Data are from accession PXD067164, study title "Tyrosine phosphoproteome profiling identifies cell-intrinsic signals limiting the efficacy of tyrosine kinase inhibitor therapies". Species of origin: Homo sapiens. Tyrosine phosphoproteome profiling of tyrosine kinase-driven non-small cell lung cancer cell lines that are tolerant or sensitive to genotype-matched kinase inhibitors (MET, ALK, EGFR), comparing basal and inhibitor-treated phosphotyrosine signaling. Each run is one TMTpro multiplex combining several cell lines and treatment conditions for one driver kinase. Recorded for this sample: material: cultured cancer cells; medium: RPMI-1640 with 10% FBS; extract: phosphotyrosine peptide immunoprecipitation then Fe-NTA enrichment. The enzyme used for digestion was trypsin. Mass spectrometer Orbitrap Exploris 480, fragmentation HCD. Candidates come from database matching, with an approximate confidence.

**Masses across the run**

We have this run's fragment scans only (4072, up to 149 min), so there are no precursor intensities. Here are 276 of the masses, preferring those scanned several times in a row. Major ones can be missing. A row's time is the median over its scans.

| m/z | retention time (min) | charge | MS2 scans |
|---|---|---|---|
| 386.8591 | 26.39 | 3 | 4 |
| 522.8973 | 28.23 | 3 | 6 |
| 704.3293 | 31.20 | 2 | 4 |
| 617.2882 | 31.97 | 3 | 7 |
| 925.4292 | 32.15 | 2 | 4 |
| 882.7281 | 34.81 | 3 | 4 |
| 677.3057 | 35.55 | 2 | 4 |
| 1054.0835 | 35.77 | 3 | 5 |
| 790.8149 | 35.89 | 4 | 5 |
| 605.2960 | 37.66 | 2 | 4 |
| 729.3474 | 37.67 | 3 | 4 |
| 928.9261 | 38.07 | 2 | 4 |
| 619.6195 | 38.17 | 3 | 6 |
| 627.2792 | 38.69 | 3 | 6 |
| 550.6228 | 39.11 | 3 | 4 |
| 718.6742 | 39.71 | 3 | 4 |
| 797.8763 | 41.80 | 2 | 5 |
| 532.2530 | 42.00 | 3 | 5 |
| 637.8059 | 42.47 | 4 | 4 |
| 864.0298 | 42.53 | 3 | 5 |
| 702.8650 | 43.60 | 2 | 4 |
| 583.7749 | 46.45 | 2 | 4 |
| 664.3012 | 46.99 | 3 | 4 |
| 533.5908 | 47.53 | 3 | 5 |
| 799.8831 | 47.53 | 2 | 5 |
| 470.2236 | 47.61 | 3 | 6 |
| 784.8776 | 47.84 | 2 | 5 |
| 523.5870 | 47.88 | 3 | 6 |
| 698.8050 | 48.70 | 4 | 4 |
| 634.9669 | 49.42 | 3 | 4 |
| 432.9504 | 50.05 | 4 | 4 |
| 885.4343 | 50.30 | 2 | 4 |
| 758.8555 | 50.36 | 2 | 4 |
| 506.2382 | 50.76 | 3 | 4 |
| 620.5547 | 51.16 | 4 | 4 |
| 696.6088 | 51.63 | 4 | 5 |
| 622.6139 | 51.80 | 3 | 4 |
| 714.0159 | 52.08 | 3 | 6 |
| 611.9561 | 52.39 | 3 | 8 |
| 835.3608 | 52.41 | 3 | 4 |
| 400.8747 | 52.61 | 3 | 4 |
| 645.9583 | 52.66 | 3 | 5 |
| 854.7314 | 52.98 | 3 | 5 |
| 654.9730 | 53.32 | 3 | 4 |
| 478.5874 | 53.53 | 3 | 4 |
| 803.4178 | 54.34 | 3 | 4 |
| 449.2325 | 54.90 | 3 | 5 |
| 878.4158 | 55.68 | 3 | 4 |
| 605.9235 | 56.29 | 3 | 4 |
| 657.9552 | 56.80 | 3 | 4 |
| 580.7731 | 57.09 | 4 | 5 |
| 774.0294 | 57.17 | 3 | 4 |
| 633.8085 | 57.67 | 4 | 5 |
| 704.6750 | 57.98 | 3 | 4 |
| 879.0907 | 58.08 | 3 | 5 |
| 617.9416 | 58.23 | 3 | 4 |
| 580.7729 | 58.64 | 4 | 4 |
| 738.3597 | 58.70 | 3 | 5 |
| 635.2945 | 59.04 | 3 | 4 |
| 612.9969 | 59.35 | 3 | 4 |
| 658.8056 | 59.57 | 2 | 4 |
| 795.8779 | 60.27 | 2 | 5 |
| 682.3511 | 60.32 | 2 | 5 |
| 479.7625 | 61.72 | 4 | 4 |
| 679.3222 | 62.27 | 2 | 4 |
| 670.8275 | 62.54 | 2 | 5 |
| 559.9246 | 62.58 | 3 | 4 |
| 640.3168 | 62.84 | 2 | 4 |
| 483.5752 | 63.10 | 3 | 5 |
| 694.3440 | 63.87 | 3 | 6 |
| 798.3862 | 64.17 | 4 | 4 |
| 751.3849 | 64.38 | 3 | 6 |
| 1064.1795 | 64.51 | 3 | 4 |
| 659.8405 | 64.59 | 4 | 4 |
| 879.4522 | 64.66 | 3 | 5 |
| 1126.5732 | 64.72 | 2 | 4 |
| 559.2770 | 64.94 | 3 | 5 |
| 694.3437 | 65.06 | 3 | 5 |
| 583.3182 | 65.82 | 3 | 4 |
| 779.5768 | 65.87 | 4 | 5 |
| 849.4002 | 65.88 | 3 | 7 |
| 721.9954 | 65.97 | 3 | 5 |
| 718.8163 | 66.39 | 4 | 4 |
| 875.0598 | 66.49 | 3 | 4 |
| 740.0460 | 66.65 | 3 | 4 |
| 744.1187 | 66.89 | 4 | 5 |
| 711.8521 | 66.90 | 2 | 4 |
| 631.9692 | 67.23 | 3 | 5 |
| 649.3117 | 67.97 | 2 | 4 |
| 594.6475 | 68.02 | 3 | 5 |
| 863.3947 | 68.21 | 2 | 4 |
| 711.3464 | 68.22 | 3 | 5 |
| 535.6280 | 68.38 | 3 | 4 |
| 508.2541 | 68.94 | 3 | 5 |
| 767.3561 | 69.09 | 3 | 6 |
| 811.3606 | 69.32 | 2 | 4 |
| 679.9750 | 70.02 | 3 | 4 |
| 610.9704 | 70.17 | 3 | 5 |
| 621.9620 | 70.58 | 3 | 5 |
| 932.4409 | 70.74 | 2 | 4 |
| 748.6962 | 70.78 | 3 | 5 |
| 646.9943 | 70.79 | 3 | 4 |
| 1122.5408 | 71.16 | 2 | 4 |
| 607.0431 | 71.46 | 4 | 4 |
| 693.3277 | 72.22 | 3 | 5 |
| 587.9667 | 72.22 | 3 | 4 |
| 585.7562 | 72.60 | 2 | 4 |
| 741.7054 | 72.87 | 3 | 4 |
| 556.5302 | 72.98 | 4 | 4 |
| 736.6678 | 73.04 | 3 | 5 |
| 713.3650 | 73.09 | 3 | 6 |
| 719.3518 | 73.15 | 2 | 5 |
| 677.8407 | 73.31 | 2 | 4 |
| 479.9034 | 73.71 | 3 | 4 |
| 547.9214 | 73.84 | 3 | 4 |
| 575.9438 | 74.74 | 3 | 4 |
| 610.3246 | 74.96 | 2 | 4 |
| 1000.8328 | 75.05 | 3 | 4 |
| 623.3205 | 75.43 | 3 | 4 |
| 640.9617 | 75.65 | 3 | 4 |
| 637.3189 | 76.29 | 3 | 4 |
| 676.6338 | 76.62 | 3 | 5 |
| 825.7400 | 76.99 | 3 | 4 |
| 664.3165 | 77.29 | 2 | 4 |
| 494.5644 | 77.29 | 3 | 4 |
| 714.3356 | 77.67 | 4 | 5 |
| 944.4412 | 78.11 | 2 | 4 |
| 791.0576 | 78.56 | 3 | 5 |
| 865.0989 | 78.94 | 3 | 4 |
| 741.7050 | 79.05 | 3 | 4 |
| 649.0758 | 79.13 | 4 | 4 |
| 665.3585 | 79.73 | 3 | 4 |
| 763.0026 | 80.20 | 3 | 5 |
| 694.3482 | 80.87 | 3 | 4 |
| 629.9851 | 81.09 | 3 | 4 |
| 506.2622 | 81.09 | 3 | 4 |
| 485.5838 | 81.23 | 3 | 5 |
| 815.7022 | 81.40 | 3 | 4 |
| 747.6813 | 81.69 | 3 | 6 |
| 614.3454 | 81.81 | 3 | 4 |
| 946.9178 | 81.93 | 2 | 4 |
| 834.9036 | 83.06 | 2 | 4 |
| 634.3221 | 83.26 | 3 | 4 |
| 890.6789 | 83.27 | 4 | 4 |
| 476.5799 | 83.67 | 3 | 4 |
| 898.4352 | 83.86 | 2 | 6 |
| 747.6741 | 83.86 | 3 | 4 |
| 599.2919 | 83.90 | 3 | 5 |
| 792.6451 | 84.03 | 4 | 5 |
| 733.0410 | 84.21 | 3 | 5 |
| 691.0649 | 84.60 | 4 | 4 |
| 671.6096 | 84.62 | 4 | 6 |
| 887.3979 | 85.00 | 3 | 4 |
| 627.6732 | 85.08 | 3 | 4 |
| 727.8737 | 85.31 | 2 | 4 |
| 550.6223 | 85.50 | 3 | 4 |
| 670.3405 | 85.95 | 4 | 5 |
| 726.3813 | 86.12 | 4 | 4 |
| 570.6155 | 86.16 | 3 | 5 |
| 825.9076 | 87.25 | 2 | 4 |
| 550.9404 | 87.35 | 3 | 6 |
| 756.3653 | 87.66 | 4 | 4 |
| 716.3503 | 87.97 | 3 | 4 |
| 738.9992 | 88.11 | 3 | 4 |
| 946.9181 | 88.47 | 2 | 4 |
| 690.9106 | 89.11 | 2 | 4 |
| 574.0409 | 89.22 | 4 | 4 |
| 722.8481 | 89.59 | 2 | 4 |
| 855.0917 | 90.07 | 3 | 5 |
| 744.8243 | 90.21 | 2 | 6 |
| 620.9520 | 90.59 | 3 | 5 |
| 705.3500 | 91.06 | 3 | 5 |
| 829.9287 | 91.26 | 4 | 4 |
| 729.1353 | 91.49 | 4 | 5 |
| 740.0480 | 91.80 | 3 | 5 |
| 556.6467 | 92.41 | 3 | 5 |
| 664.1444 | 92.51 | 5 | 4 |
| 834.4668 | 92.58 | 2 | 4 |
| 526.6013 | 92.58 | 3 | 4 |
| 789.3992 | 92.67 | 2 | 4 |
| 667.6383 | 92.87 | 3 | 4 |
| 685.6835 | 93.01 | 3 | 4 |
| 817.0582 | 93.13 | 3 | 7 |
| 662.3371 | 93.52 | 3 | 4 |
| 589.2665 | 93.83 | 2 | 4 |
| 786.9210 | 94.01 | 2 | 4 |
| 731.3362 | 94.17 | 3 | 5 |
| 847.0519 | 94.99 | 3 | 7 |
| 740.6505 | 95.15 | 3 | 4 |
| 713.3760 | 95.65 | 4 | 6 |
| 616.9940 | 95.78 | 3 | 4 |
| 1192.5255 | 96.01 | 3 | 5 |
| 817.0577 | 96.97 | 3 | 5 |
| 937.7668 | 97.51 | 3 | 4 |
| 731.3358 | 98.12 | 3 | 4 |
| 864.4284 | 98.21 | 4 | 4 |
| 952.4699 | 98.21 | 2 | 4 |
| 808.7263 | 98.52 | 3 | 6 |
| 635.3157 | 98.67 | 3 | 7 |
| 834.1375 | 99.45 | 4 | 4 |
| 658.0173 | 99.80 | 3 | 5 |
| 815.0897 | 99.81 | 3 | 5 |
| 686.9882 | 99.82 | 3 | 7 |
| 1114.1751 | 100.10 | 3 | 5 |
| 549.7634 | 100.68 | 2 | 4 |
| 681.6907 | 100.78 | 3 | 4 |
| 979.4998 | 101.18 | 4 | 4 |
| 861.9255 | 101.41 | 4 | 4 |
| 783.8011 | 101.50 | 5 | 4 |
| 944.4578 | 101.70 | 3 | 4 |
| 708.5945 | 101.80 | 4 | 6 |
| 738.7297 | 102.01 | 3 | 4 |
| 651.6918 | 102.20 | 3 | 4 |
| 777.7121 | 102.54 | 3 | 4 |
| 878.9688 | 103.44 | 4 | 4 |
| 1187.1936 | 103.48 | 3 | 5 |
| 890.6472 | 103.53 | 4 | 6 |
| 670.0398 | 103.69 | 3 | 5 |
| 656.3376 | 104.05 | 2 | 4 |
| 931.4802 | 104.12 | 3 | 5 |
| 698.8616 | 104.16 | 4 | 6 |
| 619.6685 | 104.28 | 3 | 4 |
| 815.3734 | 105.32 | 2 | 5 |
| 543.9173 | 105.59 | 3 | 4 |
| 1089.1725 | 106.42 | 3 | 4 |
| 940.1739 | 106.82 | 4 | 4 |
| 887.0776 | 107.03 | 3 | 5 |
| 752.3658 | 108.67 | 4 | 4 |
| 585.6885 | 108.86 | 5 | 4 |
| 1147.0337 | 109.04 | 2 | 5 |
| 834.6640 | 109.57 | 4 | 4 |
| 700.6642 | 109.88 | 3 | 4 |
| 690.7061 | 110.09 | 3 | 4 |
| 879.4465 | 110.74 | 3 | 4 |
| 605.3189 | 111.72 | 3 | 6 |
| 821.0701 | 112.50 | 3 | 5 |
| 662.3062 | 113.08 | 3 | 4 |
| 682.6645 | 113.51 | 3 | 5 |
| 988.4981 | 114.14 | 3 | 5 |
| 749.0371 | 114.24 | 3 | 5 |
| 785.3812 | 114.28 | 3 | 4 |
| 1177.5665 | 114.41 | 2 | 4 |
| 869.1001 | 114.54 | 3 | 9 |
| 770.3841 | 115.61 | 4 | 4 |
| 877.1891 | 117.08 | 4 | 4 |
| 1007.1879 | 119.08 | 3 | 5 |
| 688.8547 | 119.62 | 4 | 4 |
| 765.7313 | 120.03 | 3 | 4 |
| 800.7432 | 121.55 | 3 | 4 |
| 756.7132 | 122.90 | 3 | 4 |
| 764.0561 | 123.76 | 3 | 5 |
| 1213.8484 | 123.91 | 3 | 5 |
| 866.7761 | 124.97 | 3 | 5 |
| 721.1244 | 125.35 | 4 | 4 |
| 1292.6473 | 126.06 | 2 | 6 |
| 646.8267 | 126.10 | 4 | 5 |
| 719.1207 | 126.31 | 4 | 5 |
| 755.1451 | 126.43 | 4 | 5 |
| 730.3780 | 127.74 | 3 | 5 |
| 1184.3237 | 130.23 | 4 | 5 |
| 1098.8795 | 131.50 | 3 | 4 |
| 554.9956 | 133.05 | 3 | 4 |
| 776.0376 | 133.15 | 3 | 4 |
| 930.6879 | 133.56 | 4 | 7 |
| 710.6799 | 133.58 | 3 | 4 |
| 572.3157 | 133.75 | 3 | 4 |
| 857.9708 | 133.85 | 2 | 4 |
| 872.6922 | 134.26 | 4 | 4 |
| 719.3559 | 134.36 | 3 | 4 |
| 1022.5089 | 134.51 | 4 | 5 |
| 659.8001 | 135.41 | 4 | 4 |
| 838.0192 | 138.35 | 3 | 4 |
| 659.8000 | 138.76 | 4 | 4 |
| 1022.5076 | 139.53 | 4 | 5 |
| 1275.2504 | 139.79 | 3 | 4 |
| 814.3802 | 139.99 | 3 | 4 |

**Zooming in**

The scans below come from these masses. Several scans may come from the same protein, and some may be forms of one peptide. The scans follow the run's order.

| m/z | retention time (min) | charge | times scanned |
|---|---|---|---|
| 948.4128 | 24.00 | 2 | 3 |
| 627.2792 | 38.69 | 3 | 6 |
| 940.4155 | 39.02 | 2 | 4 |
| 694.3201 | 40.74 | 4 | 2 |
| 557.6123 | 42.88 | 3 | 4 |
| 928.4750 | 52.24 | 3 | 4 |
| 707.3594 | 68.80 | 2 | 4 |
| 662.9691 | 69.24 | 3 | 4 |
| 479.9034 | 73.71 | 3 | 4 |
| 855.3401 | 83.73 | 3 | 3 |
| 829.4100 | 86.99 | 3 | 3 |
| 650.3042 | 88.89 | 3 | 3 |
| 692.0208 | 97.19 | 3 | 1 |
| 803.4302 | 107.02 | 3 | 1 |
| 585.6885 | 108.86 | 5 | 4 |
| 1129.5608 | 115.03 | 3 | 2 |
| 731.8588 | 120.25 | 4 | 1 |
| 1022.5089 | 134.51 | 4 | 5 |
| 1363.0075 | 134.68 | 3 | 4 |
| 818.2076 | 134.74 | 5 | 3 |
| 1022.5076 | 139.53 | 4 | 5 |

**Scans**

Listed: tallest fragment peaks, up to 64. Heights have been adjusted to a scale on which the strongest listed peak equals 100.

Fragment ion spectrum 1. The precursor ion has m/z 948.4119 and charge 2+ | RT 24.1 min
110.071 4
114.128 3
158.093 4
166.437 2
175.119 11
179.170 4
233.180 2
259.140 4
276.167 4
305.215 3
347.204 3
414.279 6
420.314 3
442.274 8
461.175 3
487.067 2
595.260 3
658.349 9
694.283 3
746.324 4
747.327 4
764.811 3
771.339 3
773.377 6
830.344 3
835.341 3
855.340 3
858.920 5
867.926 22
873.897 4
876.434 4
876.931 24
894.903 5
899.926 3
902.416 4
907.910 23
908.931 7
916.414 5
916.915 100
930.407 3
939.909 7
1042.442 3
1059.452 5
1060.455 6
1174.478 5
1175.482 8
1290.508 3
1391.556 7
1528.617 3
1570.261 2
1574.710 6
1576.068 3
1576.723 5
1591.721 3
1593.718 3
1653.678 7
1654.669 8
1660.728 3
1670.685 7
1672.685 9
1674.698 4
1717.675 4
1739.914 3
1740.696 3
Ion assignments:
y1	175.119
y2	276.167
y3	347.204
y6	746.324
b1	442.274
b3	658.349
b4	773.377
b5	902.416
y1-NH3	158.093
y2-NH3	259.140
y7-NH3	830.344
y8-CH4SO	930.407
y9-CH4SO	1059.452
y10-CH4SO	1174.478
b8-H2O 2+	595.260
a1	414.279
precursor-CH4SO 2+	916.414
imm H	110.071
tag ion	305.215
y9-CH4SO 13C	1060.455
Top candidate: (+304.21)-HTDDEM(+15.99)TGY(+79.97)VATR
Certainty: 0.98

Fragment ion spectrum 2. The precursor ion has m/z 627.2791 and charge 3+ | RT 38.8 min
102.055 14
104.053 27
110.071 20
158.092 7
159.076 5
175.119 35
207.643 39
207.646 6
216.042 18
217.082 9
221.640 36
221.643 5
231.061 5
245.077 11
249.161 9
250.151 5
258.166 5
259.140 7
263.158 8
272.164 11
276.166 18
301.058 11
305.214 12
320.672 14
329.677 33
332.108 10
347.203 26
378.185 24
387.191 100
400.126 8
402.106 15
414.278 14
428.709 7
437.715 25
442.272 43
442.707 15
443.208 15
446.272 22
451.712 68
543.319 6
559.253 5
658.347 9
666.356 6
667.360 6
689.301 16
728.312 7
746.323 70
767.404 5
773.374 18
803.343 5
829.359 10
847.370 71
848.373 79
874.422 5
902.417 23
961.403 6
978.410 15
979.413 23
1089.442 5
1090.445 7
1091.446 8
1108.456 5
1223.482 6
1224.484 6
Compared with scan 1, this peptide measures about 15.99 Da lighter. The peaks in common include that scan's b1, b3, b4, b5, y1, y2, y3 and y6.
Ion assignments:
y1	175.119
y2	276.166
y3	347.203
y4	446.272
y5	689.301
y6	746.323
y7	847.370
y8	978.410
b1	442.272
b1 2+	221.640
b2	543.319
b2 2+	272.164
b3	658.347
b3 2+	329.677
b4	773.374
b4 2+	387.191
b5	902.417
b5 2+	451.712
y1-NH3	158.092
y2-NH3	259.140
y6-H2O	728.312
y7-H2O	829.359
y9-H2O	1089.442
b2-H2O 2+	263.158
b3-H2O 2+	320.672
b4-H2O 2+	378.185
b5-H2O 2+	442.707
a1	414.278
a5	874.422
int(TG)	159.076
int(TD)	217.082
int(DD)	231.061
int(DE)	245.077
int(GY(+79.97))	301.058
int(TDD)	332.108
int(GY(+79.97)V)	400.126
int(TGY(+79.97))	402.106
imm E	102.055
imm M	104.053
imm H	110.071
imm Y(ph)	216.042
tag ion	305.214
b5-H2O 2+ 13C	443.208
y9-H2O 13C	1090.445
y9-H2O 13C2	1091.446
Top candidate: (+304.21)-HTDDEMTGY(+79.97)VATR
Certainty: 0.99

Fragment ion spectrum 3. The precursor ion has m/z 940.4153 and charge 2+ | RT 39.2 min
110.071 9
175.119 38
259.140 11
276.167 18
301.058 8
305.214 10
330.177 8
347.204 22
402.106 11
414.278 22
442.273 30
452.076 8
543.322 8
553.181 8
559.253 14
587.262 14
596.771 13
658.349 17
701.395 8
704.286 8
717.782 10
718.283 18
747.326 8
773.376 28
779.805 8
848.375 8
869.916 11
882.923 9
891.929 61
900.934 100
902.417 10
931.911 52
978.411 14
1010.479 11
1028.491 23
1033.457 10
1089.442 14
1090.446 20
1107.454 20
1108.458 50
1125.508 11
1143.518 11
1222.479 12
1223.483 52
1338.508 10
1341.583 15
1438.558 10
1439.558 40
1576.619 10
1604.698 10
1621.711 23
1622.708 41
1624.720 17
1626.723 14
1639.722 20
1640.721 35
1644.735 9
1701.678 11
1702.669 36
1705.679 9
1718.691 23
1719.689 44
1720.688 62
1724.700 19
Same neutral mass as scan 2, in a different charge state and at about the same time. Recurring here: that scan's b2, b3, b4, b5, y1, y2, y3 and y8.
Ion assignments:
y1	175.119
y2	276.167
y3	347.204
y8	978.411
y9	1107.454
y10	1222.479
y12	1438.558
b1	442.273
b2	543.322
b3	658.349
b4	773.376
b5	902.417
b6	1033.457
b9 2+	717.782
y2-NH3	259.140
y3-NH3	330.177
y9-H2O	1089.442
b8-H2O 2+	587.262
a1	414.278
int(TGY(+79.97))	402.106
imm H	110.071
tag ion	305.214
Top candidate: (+304.21)-HTDDEMTGY(+79.97)VATR
Certainty: 0.99

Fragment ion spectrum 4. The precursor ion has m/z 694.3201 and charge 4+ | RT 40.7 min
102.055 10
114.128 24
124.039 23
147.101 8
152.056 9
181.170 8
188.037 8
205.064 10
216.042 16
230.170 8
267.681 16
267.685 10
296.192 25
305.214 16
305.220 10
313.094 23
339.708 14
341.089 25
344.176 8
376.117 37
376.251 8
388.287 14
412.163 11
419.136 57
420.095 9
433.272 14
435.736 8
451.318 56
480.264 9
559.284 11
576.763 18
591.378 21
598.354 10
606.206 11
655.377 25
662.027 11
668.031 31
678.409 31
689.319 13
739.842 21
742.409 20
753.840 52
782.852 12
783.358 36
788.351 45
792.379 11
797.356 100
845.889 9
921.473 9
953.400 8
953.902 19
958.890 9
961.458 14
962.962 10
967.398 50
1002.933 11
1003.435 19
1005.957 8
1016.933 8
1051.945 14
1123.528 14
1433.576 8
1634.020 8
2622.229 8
Ion assignments:
y1	451.318
y2	598.354
y3	655.377
y4	742.409
b1	433.272
b6 2+	576.763
b8 2+	689.319
b9 2+	753.840
b10 2+	797.356
b11 2+	845.889
b12 2+	967.398
b13 2+	1016.933
y3-CH4SO	591.378
y4-CH4SO	678.409
b10-H2O 2+	788.351
b12-NH3 2+	958.890
imm E	102.055
imm Y(ph)	216.042
tag ion	305.214
Top candidate: (+304.21)-QEC(+57.02)NC(+57.02)RPQESPY(+79.97)VSGM(+15.99)K(+304.21)
Certainty: 0.98

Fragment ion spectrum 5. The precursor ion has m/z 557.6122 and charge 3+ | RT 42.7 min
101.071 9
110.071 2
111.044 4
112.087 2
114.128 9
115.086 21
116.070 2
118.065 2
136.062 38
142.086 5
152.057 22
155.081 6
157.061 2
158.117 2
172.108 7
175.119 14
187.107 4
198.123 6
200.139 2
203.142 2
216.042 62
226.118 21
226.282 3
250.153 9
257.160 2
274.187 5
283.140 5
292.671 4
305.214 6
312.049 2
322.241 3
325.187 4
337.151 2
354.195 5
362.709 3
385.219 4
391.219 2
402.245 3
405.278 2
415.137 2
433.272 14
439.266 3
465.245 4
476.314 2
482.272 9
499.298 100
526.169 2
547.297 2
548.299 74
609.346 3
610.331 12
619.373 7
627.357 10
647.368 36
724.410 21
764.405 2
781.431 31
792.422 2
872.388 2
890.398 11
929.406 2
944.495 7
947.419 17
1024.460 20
Ion assignments:
y1	175.119
y2	274.187
y3	402.245
y4	499.298
y4 2+	250.153
y5	627.357
y6	724.410
y6 2+	362.709
y7	781.431
y7 2+	391.219
y8	1024.460
b1	433.272
b2	548.299
b3	647.368
b4	890.398
b5	947.419
y2-NH3	257.160
y3-NH3	385.219
y4-NH3	482.272
y5-NH3	610.331
y6-NH3 2+	354.195
y7-NH3	764.405
b4-H2O	872.388
b5-H2O	929.406
a1	405.278
a3	619.373
int(GP)	155.081
int(PQ-CO)	198.123
int(PQ)	226.118
int(GPQ)	283.140
int(PQV)	325.187
int(Y(+79.97)GPQ)	526.169
imm Q	101.071
imm R-NH3	112.087
imm Y(ph)	216.042
tag ion	305.214
Top candidate: (+304.21)-QDVY(+79.97)GPQPQVR
Certainty: 0.99

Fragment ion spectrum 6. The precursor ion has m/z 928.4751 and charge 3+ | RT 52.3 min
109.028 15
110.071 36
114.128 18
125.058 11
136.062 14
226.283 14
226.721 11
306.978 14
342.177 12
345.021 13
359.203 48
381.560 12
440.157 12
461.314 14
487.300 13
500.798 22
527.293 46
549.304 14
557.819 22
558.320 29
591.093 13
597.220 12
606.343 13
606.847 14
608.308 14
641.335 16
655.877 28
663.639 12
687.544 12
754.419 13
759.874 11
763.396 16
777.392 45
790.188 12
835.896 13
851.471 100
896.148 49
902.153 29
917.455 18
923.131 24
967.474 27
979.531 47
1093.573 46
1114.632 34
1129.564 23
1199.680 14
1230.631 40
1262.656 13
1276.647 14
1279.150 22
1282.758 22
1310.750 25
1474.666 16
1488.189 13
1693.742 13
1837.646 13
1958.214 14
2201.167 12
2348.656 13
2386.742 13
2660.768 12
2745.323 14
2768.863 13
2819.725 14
Ion assignments:
y3	359.203
y5	527.293
y6	641.335
y7	754.419
y8	851.471
y9	979.531
y10	1093.573
y11	1230.631
b1	461.314
b7 2+	500.798
b8	1114.632
b8 2+	557.819
b9 2+	606.343
b10	1310.750
b10 2+	655.877
b11 2+	777.392
y3-NH3	342.177
b8-NH3 2+	549.304
a10	1282.758
int(PVY(+79.97))	440.157
imm H	110.071
b8 2+ 13C	558.320
b9 2+ 13C	606.847
Top candidate: (+304.21)-RPAGSVQNPVY(+79.97)HNQPLNPAPSR
Certainty: 0.99

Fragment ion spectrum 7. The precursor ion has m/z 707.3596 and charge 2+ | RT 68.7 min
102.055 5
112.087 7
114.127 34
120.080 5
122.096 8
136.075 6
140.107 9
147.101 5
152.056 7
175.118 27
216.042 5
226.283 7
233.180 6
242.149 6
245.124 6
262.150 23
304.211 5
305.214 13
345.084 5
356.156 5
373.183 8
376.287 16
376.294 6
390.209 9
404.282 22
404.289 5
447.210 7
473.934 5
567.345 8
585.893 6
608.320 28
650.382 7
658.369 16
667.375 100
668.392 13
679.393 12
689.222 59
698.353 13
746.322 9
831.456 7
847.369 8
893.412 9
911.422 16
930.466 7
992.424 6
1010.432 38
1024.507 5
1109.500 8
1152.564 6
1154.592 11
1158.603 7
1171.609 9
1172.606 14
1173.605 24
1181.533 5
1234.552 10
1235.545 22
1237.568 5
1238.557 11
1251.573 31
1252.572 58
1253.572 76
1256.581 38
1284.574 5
Ion assignments:
y1	175.118
y2	262.150
y3	390.209
y5	746.322
y6	847.369
y7	1010.432
b1	404.282
b2	567.345
b3	668.392
b4	911.422
b5	1024.507
b6	1152.564
y2-NH3	245.124
y3-NH3	373.183
y7-H2O	992.424
b3-H2O	650.382
b4-H2O	893.412
a1	376.287
precursor-H3PO4 2+	658.369
precursor-H2O 2+	698.353
imm R-NH3	112.087
imm Y	136.075
imm Y(ph)	216.042
tag ion	305.214
Top candidate: (+304.21)-VYTY(+79.97)IQSR
Certainty: 0.99

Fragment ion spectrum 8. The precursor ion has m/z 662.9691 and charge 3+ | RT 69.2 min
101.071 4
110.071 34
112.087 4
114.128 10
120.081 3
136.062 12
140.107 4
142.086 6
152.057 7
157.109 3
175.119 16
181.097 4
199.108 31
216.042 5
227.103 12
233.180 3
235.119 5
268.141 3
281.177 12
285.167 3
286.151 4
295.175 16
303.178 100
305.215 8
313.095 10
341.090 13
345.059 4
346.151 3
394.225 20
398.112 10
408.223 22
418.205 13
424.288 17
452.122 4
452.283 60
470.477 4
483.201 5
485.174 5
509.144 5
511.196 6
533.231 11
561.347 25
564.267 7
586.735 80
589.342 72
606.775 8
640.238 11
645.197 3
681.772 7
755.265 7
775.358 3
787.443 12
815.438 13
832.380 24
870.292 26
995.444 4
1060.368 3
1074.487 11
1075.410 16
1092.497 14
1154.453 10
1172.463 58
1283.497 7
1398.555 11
Ion assignments:
y1	175.119
y2	303.178
y3	418.205
y4	533.231
y6	775.358
y7	832.380
y8	1075.410
y9	1172.463
y9 2+	586.735
y11	1398.555
b1	452.283
b2	589.342
b2 2+	295.175
b4	815.438
b4 2+	408.223
b7 2+	606.775
y1-H2O	157.109
y2-H2O	285.167
y2-NH3	286.151
y9-H2O	1154.453
y10-H2O	1283.497
a1	424.288
a2	561.347
a4	787.443
int(PE-CO)	199.108
int(PE)	227.103
int(HP)	235.119
int(PY(+79.97)-CO)	313.095
int(PY(+79.97))	341.090
int(PY(+79.97)G)	398.112
int(PY(+79.97)GL)	511.196
int(PY(+79.97)GLE)	640.238
int(PY(+79.97)GLED)	755.265
imm Q	101.071
imm H	110.071
imm R-NH3	112.087
imm F	120.081
imm Y(ph)	216.042
tag ion	305.215
Top candidate: (+304.21)-FHPEPY(+79.97)GLEDDQR
Certainty: 0.99

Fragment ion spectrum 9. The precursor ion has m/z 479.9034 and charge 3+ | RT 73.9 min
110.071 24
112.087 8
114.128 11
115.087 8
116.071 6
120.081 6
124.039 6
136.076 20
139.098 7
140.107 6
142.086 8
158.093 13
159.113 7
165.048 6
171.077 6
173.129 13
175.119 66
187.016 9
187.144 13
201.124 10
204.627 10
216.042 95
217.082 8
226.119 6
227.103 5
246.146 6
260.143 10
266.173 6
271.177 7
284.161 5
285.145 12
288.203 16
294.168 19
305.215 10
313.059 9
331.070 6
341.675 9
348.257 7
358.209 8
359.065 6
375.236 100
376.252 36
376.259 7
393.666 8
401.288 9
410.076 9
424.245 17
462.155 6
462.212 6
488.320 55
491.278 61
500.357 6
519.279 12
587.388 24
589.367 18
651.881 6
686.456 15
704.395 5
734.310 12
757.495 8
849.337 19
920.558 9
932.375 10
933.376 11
Ion assignments:
y1	175.119
y2	288.203
y3	375.236
y4	488.320
y5	589.367
y6	704.395
b1	376.252
b2	491.278
b3	734.310
b4	849.337
y1-NH3	158.093
y2-NH3	271.177
y3-NH3	358.209
b5-H2O	932.375
a1	348.257
int(LS-CO)	173.129
int(LS)	201.124
int(DT)	217.082
int(DY(+79.97)-CO)	331.070
int(DY(+79.97))	359.065
imm R-NH3	112.087
imm Y	136.076
imm Y(ph)	216.042
tag ion	305.215
b5-H2O 13C	933.376
Top candidate: (+304.21)-ADY(+79.97)DTLSLR
Certainty: 0.99

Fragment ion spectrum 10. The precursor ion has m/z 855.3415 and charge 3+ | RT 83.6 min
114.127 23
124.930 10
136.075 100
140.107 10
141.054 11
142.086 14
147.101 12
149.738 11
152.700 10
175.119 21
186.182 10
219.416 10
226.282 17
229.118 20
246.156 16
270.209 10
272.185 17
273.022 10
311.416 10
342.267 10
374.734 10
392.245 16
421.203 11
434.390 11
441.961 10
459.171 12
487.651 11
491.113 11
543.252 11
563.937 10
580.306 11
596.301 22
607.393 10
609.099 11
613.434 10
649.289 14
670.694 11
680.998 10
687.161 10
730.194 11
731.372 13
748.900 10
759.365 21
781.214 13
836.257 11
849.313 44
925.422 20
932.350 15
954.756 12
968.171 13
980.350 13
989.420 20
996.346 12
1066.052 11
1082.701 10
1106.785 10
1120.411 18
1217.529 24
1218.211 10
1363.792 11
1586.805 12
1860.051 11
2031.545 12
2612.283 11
Ion assignments:
y1	175.119
y2	246.156
y7	849.313
y8	980.350
b1	392.245
b3	596.301
b4	759.365
b6	989.420
b8	1217.529
y10-CH4SO	1120.411
b6-CH4SO	925.422
a4	731.372
int(DDLD)	459.171
imm Y	136.075
Top candidate: (+304.21)-SM(+15.99)GYDDLDYGM(+15.99)MSDY(+79.97)GTAR
Certainty: 0.99

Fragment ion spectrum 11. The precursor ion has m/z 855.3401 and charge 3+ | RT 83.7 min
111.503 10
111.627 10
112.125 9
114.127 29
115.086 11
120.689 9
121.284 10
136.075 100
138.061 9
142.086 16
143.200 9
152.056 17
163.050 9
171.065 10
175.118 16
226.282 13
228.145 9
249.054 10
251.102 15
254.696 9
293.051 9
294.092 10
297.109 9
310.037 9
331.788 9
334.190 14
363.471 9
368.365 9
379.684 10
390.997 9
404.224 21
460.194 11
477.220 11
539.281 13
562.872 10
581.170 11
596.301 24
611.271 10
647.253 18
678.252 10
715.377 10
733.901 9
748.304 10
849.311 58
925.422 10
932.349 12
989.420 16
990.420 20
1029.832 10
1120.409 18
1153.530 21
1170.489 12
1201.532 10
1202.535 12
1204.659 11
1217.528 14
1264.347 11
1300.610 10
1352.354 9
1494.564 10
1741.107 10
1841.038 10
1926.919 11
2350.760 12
Ion assignments:
y1	175.118
y4	404.224
y5	647.253
y7	849.311
b2	539.281
b3	596.301
b6	989.420
b8	1217.528
y2-H2O	228.145
y10-CH4SO	1120.409
b6-CH4SO	925.422
b8-CH4SO	1153.530
imm Y	136.075
Top candidate: (+304.21)-SM(+15.99)GYDDLDYGM(+15.99)MSDY(+79.97)GTAR
Certainty: 0.50
Not ruled out: (+304.21)-SM(+15.99)GYDDLDYGMM(+15.99)SDY(+79.97)GTAR, probability 0.40

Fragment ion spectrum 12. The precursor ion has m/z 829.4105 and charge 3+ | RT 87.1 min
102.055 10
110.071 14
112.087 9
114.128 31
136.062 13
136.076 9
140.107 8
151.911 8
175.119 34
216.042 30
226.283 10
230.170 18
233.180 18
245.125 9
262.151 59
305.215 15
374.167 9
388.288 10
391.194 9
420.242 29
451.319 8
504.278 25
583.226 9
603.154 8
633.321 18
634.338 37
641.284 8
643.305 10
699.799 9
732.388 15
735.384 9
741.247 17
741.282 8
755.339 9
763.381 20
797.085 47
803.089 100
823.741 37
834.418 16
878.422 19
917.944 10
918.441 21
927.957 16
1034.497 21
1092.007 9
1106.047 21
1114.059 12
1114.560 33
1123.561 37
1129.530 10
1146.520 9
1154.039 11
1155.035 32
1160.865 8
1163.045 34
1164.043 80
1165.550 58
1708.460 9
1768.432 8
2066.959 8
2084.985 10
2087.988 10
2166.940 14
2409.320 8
Ion assignments:
y1	175.119
y2	262.151
y3	391.194
y4	504.278
y5	633.321
y6	732.388
b1	420.242
b3	634.338
b4	763.381
b5	834.418
y2-NH3	245.125
y3-NH3	374.167
y12-H2O 2+	917.944
b10-H2O 2+	918.441
a4	735.384
precursor-NH3 3+	823.741
imm E	102.055
imm R-NH3	112.087
imm Y	136.076
imm Y(ph)	216.042
tag ion	305.215
Top candidate: (+304.21)-DVDEAY(+79.97)MNK(+304.21)VELESR
Certainty: 0.99

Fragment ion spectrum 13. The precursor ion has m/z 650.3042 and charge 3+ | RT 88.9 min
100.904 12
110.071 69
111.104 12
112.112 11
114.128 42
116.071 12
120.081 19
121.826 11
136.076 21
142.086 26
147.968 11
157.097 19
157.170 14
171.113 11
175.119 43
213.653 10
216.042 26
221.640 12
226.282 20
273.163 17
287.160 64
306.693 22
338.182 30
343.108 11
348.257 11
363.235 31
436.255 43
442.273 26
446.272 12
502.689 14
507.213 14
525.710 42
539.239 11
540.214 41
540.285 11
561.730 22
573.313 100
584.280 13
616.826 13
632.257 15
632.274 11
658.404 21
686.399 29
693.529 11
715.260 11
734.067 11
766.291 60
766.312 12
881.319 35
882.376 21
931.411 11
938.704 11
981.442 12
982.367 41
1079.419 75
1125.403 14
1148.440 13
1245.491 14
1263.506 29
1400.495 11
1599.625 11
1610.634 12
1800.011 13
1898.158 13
Ion assignments:
y1	175.119
y5	766.291
y6	881.319
y7	982.367
y8	1079.419
y8 2+	540.214
y10	1263.506
y10 2+	632.257
b1	436.255
b2	573.313
b2 2+	287.160
b3	686.399
y9-H2O	1148.440
y10-H2O	1245.491
a3	658.404
imm H	110.071
imm F	120.081
imm Y	136.076
imm Y(ph)	216.042
Top candidate: (+304.21)-MHLPSPTDSNFY(+79.97)R
Certainty: 0.99

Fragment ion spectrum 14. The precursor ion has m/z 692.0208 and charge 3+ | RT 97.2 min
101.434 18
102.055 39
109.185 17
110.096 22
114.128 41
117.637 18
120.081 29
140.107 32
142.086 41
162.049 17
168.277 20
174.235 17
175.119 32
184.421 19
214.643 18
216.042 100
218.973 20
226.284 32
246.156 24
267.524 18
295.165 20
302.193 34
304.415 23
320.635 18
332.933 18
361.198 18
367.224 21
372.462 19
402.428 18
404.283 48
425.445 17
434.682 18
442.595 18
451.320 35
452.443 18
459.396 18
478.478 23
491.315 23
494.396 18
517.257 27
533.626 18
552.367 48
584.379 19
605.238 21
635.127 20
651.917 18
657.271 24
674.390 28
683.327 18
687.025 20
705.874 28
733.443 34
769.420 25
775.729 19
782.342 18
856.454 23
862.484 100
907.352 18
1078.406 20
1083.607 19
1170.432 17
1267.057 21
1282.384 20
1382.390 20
Ion assignments:
y1	451.320
y2	552.367
y4	769.420
y5	856.454
b1	404.283
b2	491.315
b4	733.443
b5	862.484
imm E	102.055
imm Y(ph)	216.042
Top candidate: (+304.21)-VSLEEIY(+79.97)SGC(+57.02)TK(+304.21)
Certainty: 0.98

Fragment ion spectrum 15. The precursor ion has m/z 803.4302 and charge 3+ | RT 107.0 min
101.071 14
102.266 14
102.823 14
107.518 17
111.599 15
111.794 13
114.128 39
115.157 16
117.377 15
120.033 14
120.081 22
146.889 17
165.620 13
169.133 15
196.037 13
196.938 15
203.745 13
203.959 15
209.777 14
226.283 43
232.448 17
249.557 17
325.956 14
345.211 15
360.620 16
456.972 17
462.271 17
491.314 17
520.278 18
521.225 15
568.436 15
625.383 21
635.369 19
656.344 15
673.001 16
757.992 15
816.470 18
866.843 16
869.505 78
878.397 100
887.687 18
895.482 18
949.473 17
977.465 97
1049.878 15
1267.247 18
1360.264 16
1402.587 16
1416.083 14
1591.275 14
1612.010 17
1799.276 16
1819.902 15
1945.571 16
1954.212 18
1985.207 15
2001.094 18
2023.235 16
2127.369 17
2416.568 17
Ion assignments:
y3	625.383
y5	869.505
b2	491.314
b4	635.369
b5	878.397
b6	977.465
a6	949.473
int(PPPVA)	462.271
imm F	120.081
Top candidate: (+304.21)-VSSGY(+79.97)VPPPVATPFSSK(+304.21)
Certainty: 0.90

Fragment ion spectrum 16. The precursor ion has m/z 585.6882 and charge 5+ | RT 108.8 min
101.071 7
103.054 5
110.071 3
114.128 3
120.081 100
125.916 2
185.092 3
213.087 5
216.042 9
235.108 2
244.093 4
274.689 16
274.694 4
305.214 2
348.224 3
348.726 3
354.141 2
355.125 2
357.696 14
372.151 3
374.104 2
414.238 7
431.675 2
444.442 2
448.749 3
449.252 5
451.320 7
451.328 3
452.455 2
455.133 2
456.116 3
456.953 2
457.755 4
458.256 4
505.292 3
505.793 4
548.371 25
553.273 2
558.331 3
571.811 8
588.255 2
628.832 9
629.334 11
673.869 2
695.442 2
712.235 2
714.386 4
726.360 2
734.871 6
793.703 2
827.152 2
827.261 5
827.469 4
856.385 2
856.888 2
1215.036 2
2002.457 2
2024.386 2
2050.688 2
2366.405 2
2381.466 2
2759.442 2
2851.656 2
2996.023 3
Ion assignments:
y1	451.320
y2	548.371
y2 2+	274.689
y3	695.442
y3 2+	348.224
b4	714.386
b4 2+	357.696
b5	827.469
b5 2+	414.238
b6 2+	457.755
b8 2+	571.811
b9 2+	628.832
b11 2+	734.871
b12 2+	856.385
b6-H2O 2+	448.749
b7-H2O 2+	505.292
b11-NH3 2+	726.360
a3	558.331
int(PD-CO)	185.092
int(PD)	213.087
int(QD)	244.093
int(QQD)	372.151
int(PDY(+79.97))	456.116
int(PDY(+79.97)QQ)	712.235
int(PDY(+79.97)QQD)	827.261
imm Q	101.071
imm H	110.071
imm F	120.081
imm Y(ph)	216.042
tag ion	305.214
b6 2+ 13C	458.256
b7-H2O 2+ 13C	505.793
b9 2+ 13C	629.334
b12 2+ 13C	856.888
Top candidate: (+304.21)-GSHQISLDNPDY(+79.97)QQDFFPK(+304.21)
Certainty: 0.99

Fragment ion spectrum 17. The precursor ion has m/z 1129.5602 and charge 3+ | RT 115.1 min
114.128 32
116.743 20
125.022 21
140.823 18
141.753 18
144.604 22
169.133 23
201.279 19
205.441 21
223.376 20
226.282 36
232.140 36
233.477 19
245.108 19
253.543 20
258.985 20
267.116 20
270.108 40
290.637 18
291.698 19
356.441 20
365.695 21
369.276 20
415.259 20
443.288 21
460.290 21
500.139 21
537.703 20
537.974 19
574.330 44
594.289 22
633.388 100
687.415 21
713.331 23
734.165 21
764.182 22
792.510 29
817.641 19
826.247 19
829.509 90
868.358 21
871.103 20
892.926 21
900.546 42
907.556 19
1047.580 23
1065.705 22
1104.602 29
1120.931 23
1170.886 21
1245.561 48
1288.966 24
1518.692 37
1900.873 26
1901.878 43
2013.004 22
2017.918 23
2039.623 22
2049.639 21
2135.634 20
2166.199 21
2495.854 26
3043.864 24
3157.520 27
Ion assignments:
y2	232.140
y5	574.330
y6	687.415
y10	1245.561
y13	1518.692
y17	1900.873
b3	633.388
b5	829.509
b6	900.546
b7	1047.580
b8	1104.602
int(GPD)	270.108
y17 13C	1901.878
Top candidate: (+304.21)-TVQPVAM(+15.99)GPDGLPVDASSVSNNY(+79.97)IQTLGR
Certainty: 0.90

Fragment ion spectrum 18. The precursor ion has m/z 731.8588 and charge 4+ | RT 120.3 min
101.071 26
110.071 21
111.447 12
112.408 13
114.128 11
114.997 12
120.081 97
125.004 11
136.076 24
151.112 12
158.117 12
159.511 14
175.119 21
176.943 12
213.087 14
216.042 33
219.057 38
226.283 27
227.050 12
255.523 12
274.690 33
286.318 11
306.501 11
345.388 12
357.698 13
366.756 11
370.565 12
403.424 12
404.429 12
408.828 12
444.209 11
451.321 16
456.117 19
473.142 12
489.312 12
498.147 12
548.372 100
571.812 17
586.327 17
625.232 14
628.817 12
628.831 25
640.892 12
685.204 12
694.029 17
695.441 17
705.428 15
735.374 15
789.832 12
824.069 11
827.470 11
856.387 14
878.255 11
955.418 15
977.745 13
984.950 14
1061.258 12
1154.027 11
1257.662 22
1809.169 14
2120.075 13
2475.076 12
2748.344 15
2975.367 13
Same neutral mass as scan 16, in a different charge state, but 11 min later. Recurring here: that scan's b5, b8 2+, b9 2+, b12 2+, y1, y2, y2 2+ and y3.
Ion assignments:
y1	451.321
y2	548.372
y2 2+	274.690
y3	695.441
b3	586.327
b4 2+	357.698
b5	827.470
b8 2+	571.812
b9 2+	628.831
b12 2+	856.387
int(PDY(+79.97))	456.117
imm Q	101.071
imm H	110.071
imm F	120.081
imm Y	136.076
imm Y(ph)	216.042
Top candidate: (+304.21)-GSHQISLDNPDY(+79.97)QQDFFPK(+304.21)
Certainty: 0.99

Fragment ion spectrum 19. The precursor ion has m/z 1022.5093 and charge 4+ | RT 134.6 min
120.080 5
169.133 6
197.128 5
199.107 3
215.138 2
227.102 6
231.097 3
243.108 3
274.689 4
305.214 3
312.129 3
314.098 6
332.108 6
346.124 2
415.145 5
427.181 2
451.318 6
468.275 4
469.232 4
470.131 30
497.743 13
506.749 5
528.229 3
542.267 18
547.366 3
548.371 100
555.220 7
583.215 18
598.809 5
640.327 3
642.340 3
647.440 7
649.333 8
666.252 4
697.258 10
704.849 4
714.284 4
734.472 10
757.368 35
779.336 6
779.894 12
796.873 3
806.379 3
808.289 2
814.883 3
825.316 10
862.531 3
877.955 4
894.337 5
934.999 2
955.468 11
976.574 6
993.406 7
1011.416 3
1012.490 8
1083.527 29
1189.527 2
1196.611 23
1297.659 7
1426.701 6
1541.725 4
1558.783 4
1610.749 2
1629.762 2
Ion assignments:
y1	451.318
y2	548.371
y2 2+	274.689
y3	647.440
y4	734.472
y5	862.531
y6	976.574
y10	1558.783
y10 2+	779.894
y12 2+	877.955
b1	468.275
b3	642.340
b4	757.368
b6	955.468
b7	1012.490
b8	1083.527
b9	1196.611
b10	1297.659
b11	1426.701
b12	1541.725
b13-H2O	1610.749
int(PV-CO)	169.133
int(PV)	197.128
int(PT)	199.107
int(LT)	215.138
int(PE)	227.102
int(TE)	231.097
int(NQ)	243.108
int(EDS-H2O)	314.098
int(EDS)	332.108
int(TED)	346.124
int(PEY(+79.97))	470.131
int(PEY(+79.97)I)	583.215
int(PVPEY(+79.97))	666.252
int(PEY(+79.97)IN)	697.258
int(PVPEY(+79.97)I)	779.336
int(PEY(+79.97)INQ)	825.316
imm F	120.080
tag ion	305.214
Top candidate: (+304.21)-YSSDPTGALTEDSIDDTFLPVPEY(+79.97)INQSVPK(+304.21)
Certainty: 0.99

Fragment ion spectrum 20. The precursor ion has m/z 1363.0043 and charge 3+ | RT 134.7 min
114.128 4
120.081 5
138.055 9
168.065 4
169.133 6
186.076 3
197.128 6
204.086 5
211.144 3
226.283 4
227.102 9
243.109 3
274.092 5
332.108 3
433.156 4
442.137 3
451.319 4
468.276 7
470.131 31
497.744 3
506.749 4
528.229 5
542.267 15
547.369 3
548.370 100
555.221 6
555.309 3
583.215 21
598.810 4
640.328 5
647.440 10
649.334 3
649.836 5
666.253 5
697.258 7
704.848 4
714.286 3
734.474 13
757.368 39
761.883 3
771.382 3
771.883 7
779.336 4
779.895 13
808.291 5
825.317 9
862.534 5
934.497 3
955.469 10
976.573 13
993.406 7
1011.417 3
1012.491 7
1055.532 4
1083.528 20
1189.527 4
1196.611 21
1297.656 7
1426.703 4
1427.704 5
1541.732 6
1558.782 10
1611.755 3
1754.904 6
The same neutral mass as scan 19, in a different charge state and at about the same time. The peaks in common include scan 19's y1, y2, y3, y4, y5, y6, y10 and y10 2+.
Ion assignments:
y1	451.319
y2	548.370
y3	647.440
y4	734.474
y5	862.534
y6	976.573
y10	1558.782
y10 2+	779.895
y12	1754.904
y13 2+	934.497
b1	468.276
b2	555.309
b4	757.368
b6	955.469
b7	1012.491
b8	1083.528
b9	1196.611
b10	1297.656
b11	1426.703
b12	1541.732
y10-NH3 2+	771.382
a8	1055.532
int(PV-CO)	169.133
int(PV)	197.128
int(LP)	211.144
int(PE)	227.102
int(NQ)	243.109
int(EDS)	332.108
int(TEDS)	433.156
int(PEY(+79.97))	470.131
int(PEY(+79.97)I)	583.215
int(PVPEY(+79.97))	666.253
int(PEY(+79.97)IN)	697.258
int(PVPEY(+79.97)I)	779.336
int(PEY(+79.97)INQ)	825.317
imm F	120.081
b11 13C	1427.704
Top candidate: (+304.21)-YSSDPTGALTEDSIDDTFLPVPEY(+79.97)INQSVPK(+304.21)
Certainty: 0.99

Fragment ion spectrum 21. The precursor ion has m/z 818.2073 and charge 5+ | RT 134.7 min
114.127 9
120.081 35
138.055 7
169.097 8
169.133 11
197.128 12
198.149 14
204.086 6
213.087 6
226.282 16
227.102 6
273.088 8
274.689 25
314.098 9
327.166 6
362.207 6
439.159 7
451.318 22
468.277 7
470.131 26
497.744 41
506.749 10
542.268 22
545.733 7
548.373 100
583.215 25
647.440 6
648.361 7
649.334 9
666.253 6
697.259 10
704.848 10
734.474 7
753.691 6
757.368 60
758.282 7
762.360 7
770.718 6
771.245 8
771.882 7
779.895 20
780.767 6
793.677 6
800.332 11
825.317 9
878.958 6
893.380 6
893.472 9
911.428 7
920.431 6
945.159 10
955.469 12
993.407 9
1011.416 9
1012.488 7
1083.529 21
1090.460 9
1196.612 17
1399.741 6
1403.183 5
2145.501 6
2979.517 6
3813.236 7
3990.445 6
Same neutral mass as scan 19, in a different charge state and at about the same time. Recurring here: scan 19's b8, b9, y1, y2, y2 2+, y3, y4 and y10 2+.
Ion assignments:
y1	451.318
y2	548.373
y2 2+	274.689
y3	647.440
y4	734.474
y10 2+	779.895
b1	468.277
b4	757.368
b6	955.469
b7	1012.488
b8	1083.529
b9	1196.612
int(PV-CO)	169.133
int(PV)	197.128
int(DP)	213.087
int(PE)	227.102
int(PTGA)	327.166
int(TFL)	362.207
int(PEY(+79.97))	470.131
int(PEY(+79.97)I)	583.215
int(PVPEY(+79.97))	666.253
int(PEY(+79.97)IN)	697.259
int(PEY(+79.97)INQ)	825.317
imm F	120.081
Top candidate: (+304.21)-YSSDPTGALTEDSIDDTFLPVPEY(+79.97)INQSVPK(+304.21)
Certainty: 0.90

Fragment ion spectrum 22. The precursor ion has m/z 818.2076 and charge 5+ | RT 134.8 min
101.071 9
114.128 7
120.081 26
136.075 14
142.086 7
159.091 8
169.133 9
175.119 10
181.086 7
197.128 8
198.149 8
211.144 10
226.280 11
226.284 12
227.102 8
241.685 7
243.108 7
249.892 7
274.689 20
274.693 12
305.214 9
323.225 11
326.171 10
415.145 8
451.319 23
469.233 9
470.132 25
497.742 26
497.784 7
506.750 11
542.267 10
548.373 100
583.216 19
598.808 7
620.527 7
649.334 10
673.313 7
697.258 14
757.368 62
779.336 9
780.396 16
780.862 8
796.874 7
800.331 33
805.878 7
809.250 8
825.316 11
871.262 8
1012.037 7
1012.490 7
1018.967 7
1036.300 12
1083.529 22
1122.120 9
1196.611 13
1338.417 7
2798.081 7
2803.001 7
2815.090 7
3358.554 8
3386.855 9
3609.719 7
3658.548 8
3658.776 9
The same precursor as scan 21 and at about the same time. Recurring here: scan 21's b4, b7, b8, b9, y1, y2 and y2 2+.
Ion assignments:
y1	451.319
y2	548.373
y2 2+	274.689
b4	757.368
b7	1012.490
b8	1083.529
b9	1196.611
int(VPE)	326.171
int(PEY(+79.97))	470.132
int(PEY(+79.97)I)	583.216
int(PEY(+79.97)IN)	697.258
int(PVPEY(+79.97)I)	779.336
int(PEY(+79.97)INQ)	825.316
imm Q	101.071
imm F	120.081
imm Y	136.075
tag ion	305.214
Top candidate: (+304.21)-YSSDPTGALTEDSIDDTFLPVPEY(+79.97)INQSVPK(+304.21)
Certainty: 0.55
Not ruled out: something unlisted, probability 0.45

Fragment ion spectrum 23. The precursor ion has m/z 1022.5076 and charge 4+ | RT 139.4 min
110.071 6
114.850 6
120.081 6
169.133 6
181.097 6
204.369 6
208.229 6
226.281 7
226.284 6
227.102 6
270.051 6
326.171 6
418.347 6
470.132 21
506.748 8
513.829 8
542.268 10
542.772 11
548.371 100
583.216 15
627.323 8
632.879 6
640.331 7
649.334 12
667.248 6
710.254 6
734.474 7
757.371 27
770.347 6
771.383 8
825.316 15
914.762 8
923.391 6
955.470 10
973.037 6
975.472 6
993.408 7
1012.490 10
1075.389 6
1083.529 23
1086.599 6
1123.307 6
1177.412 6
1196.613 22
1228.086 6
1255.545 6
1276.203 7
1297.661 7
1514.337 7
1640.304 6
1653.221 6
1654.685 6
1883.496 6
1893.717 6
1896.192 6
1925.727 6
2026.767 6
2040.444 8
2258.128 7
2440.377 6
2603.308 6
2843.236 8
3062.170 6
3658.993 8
Same neutral mass as scan 21, at another charge, but 5 min later. Recurring here: scan 21's b4, b6, b7, b8, b9, y2 and y4.
Ion assignments:
y2	548.371
y4	734.474
b4	757.371
b6	955.470
b7	1012.490
b8	1083.529
b9	1196.613
b10	1297.661
y10-NH3 2+	771.383
int(VPE)	326.171
int(PEY(+79.97))	470.132
int(PEY(+79.97)I)	583.216
int(PEY(+79.97)INQ)	825.316
imm F	120.081
Top candidate: (+304.21)-YSSDPTGALTEDSIDDTFLPVPEY(+79.97)INQSVPK(+304.21)
Certainty: 0.85
Not ruled out: something unlisted, probability 0.15

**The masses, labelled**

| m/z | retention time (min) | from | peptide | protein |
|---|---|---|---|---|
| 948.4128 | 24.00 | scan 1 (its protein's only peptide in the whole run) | (+304.21)-HTDDEM(+15.99)TGY(+79.97)VATR | MAPK14 (rests on one peptide) |
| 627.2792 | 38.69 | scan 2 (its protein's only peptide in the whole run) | (+304.21)-HTDDEMTGY(+79.97)VATR | MAPK14 (rests on one peptide) |
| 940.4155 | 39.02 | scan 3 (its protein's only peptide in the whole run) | (+304.21)-HTDDEMTGY(+79.97)VATR | MAPK14 (rests on one peptide) |
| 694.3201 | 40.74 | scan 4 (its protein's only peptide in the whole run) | (+304.21)-QEC(+57.02)NC(+57.02)RPQESPY(+79.97)VSGM(+15.99)K(+304.21) | MID2 (rests on one peptide) |
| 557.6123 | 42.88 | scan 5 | (+304.21)-QDVY(+79.97)GPQPQVR | CTNND1 |
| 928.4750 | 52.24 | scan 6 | (+304.21)-RPAGSVQNPVY(+79.97)HNQPLNPAPSR | EGFR |
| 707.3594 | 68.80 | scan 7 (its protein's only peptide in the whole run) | (+304.21)-VYTY(+79.97)IQSR | DYRK2 (or a close relative) (rests on one peptide) |
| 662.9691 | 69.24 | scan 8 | (+304.21)-FHPEPY(+79.97)GLEDDQR | CTNND1 |
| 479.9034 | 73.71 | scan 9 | (+304.21)-ADY(+79.97)DTLSLR | PKP3 |
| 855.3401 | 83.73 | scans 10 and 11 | (+304.21)-SM(+15.99)GYDDLDYGM(+15.99)MSDY(+79.97)GTAR | CTNND1 |
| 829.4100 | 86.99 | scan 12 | (+304.21)-DVDEAY(+79.97)MNK(+304.21)VELESR | KRT8 (or a close relative) |
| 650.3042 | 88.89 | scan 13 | (+304.21)-MHLPSPTDSNFY(+79.97)R | EGFR |
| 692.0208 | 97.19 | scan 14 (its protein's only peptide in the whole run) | (+304.21)-VSLEEIY(+79.97)SGC(+57.02)TK(+304.21) | DNAJB1 (or a close relative) (rests on one peptide) |
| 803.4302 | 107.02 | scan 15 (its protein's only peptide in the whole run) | (+304.21)-VSSGY(+79.97)VPPPVATPFSSK(+304.21) | ZYX (rests on one peptide) |
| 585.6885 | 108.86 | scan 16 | (+304.21)-GSHQISLDNPDY(+79.97)QQDFFPK(+304.21) | EGFR |
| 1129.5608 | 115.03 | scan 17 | (+304.21)-TVQPVAM(+15.99)GPDGLPVDASSVSNNY(+79.97)IQTLGR | CTNND1 |
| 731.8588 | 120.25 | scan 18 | (+304.21)-GSHQISLDNPDY(+79.97)QQDFFPK(+304.21) | EGFR |
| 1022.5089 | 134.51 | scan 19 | (+304.21)-YSSDPTGALTEDSIDDTFLPVPEY(+79.97)INQSVPK(+304.21) | EGFR |
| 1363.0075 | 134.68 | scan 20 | (+304.21)-YSSDPTGALTEDSIDDTFLPVPEY(+79.97)INQSVPK(+304.21) | EGFR |
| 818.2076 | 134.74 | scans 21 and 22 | (+304.21)-YSSDPTGALTEDSIDDTFLPVPEY(+79.97)INQSVPK(+304.21) | EGFR |
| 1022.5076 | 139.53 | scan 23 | (+304.21)-YSSDPTGALTEDSIDDTFLPVPEY(+79.97)INQSVPK(+304.21) | EGFR |

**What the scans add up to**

- Scans 5, 8, 10, 11 and 17: 4 peptides of Catenin delta-1 (CTNND1, O60716). These scans cover residues 152-180, 254-264 and 275-306 of its 968 residues.
- Scans 6, 13, 16, 18, 19, 20, 21 and 23: 4 peptides of Epidermal growth factor receptor (EGFR, P00533). These scans cover residues 987-999, 1069-1121 and 1161-1179 of its 1210 residues. Scan 22 may belong here too.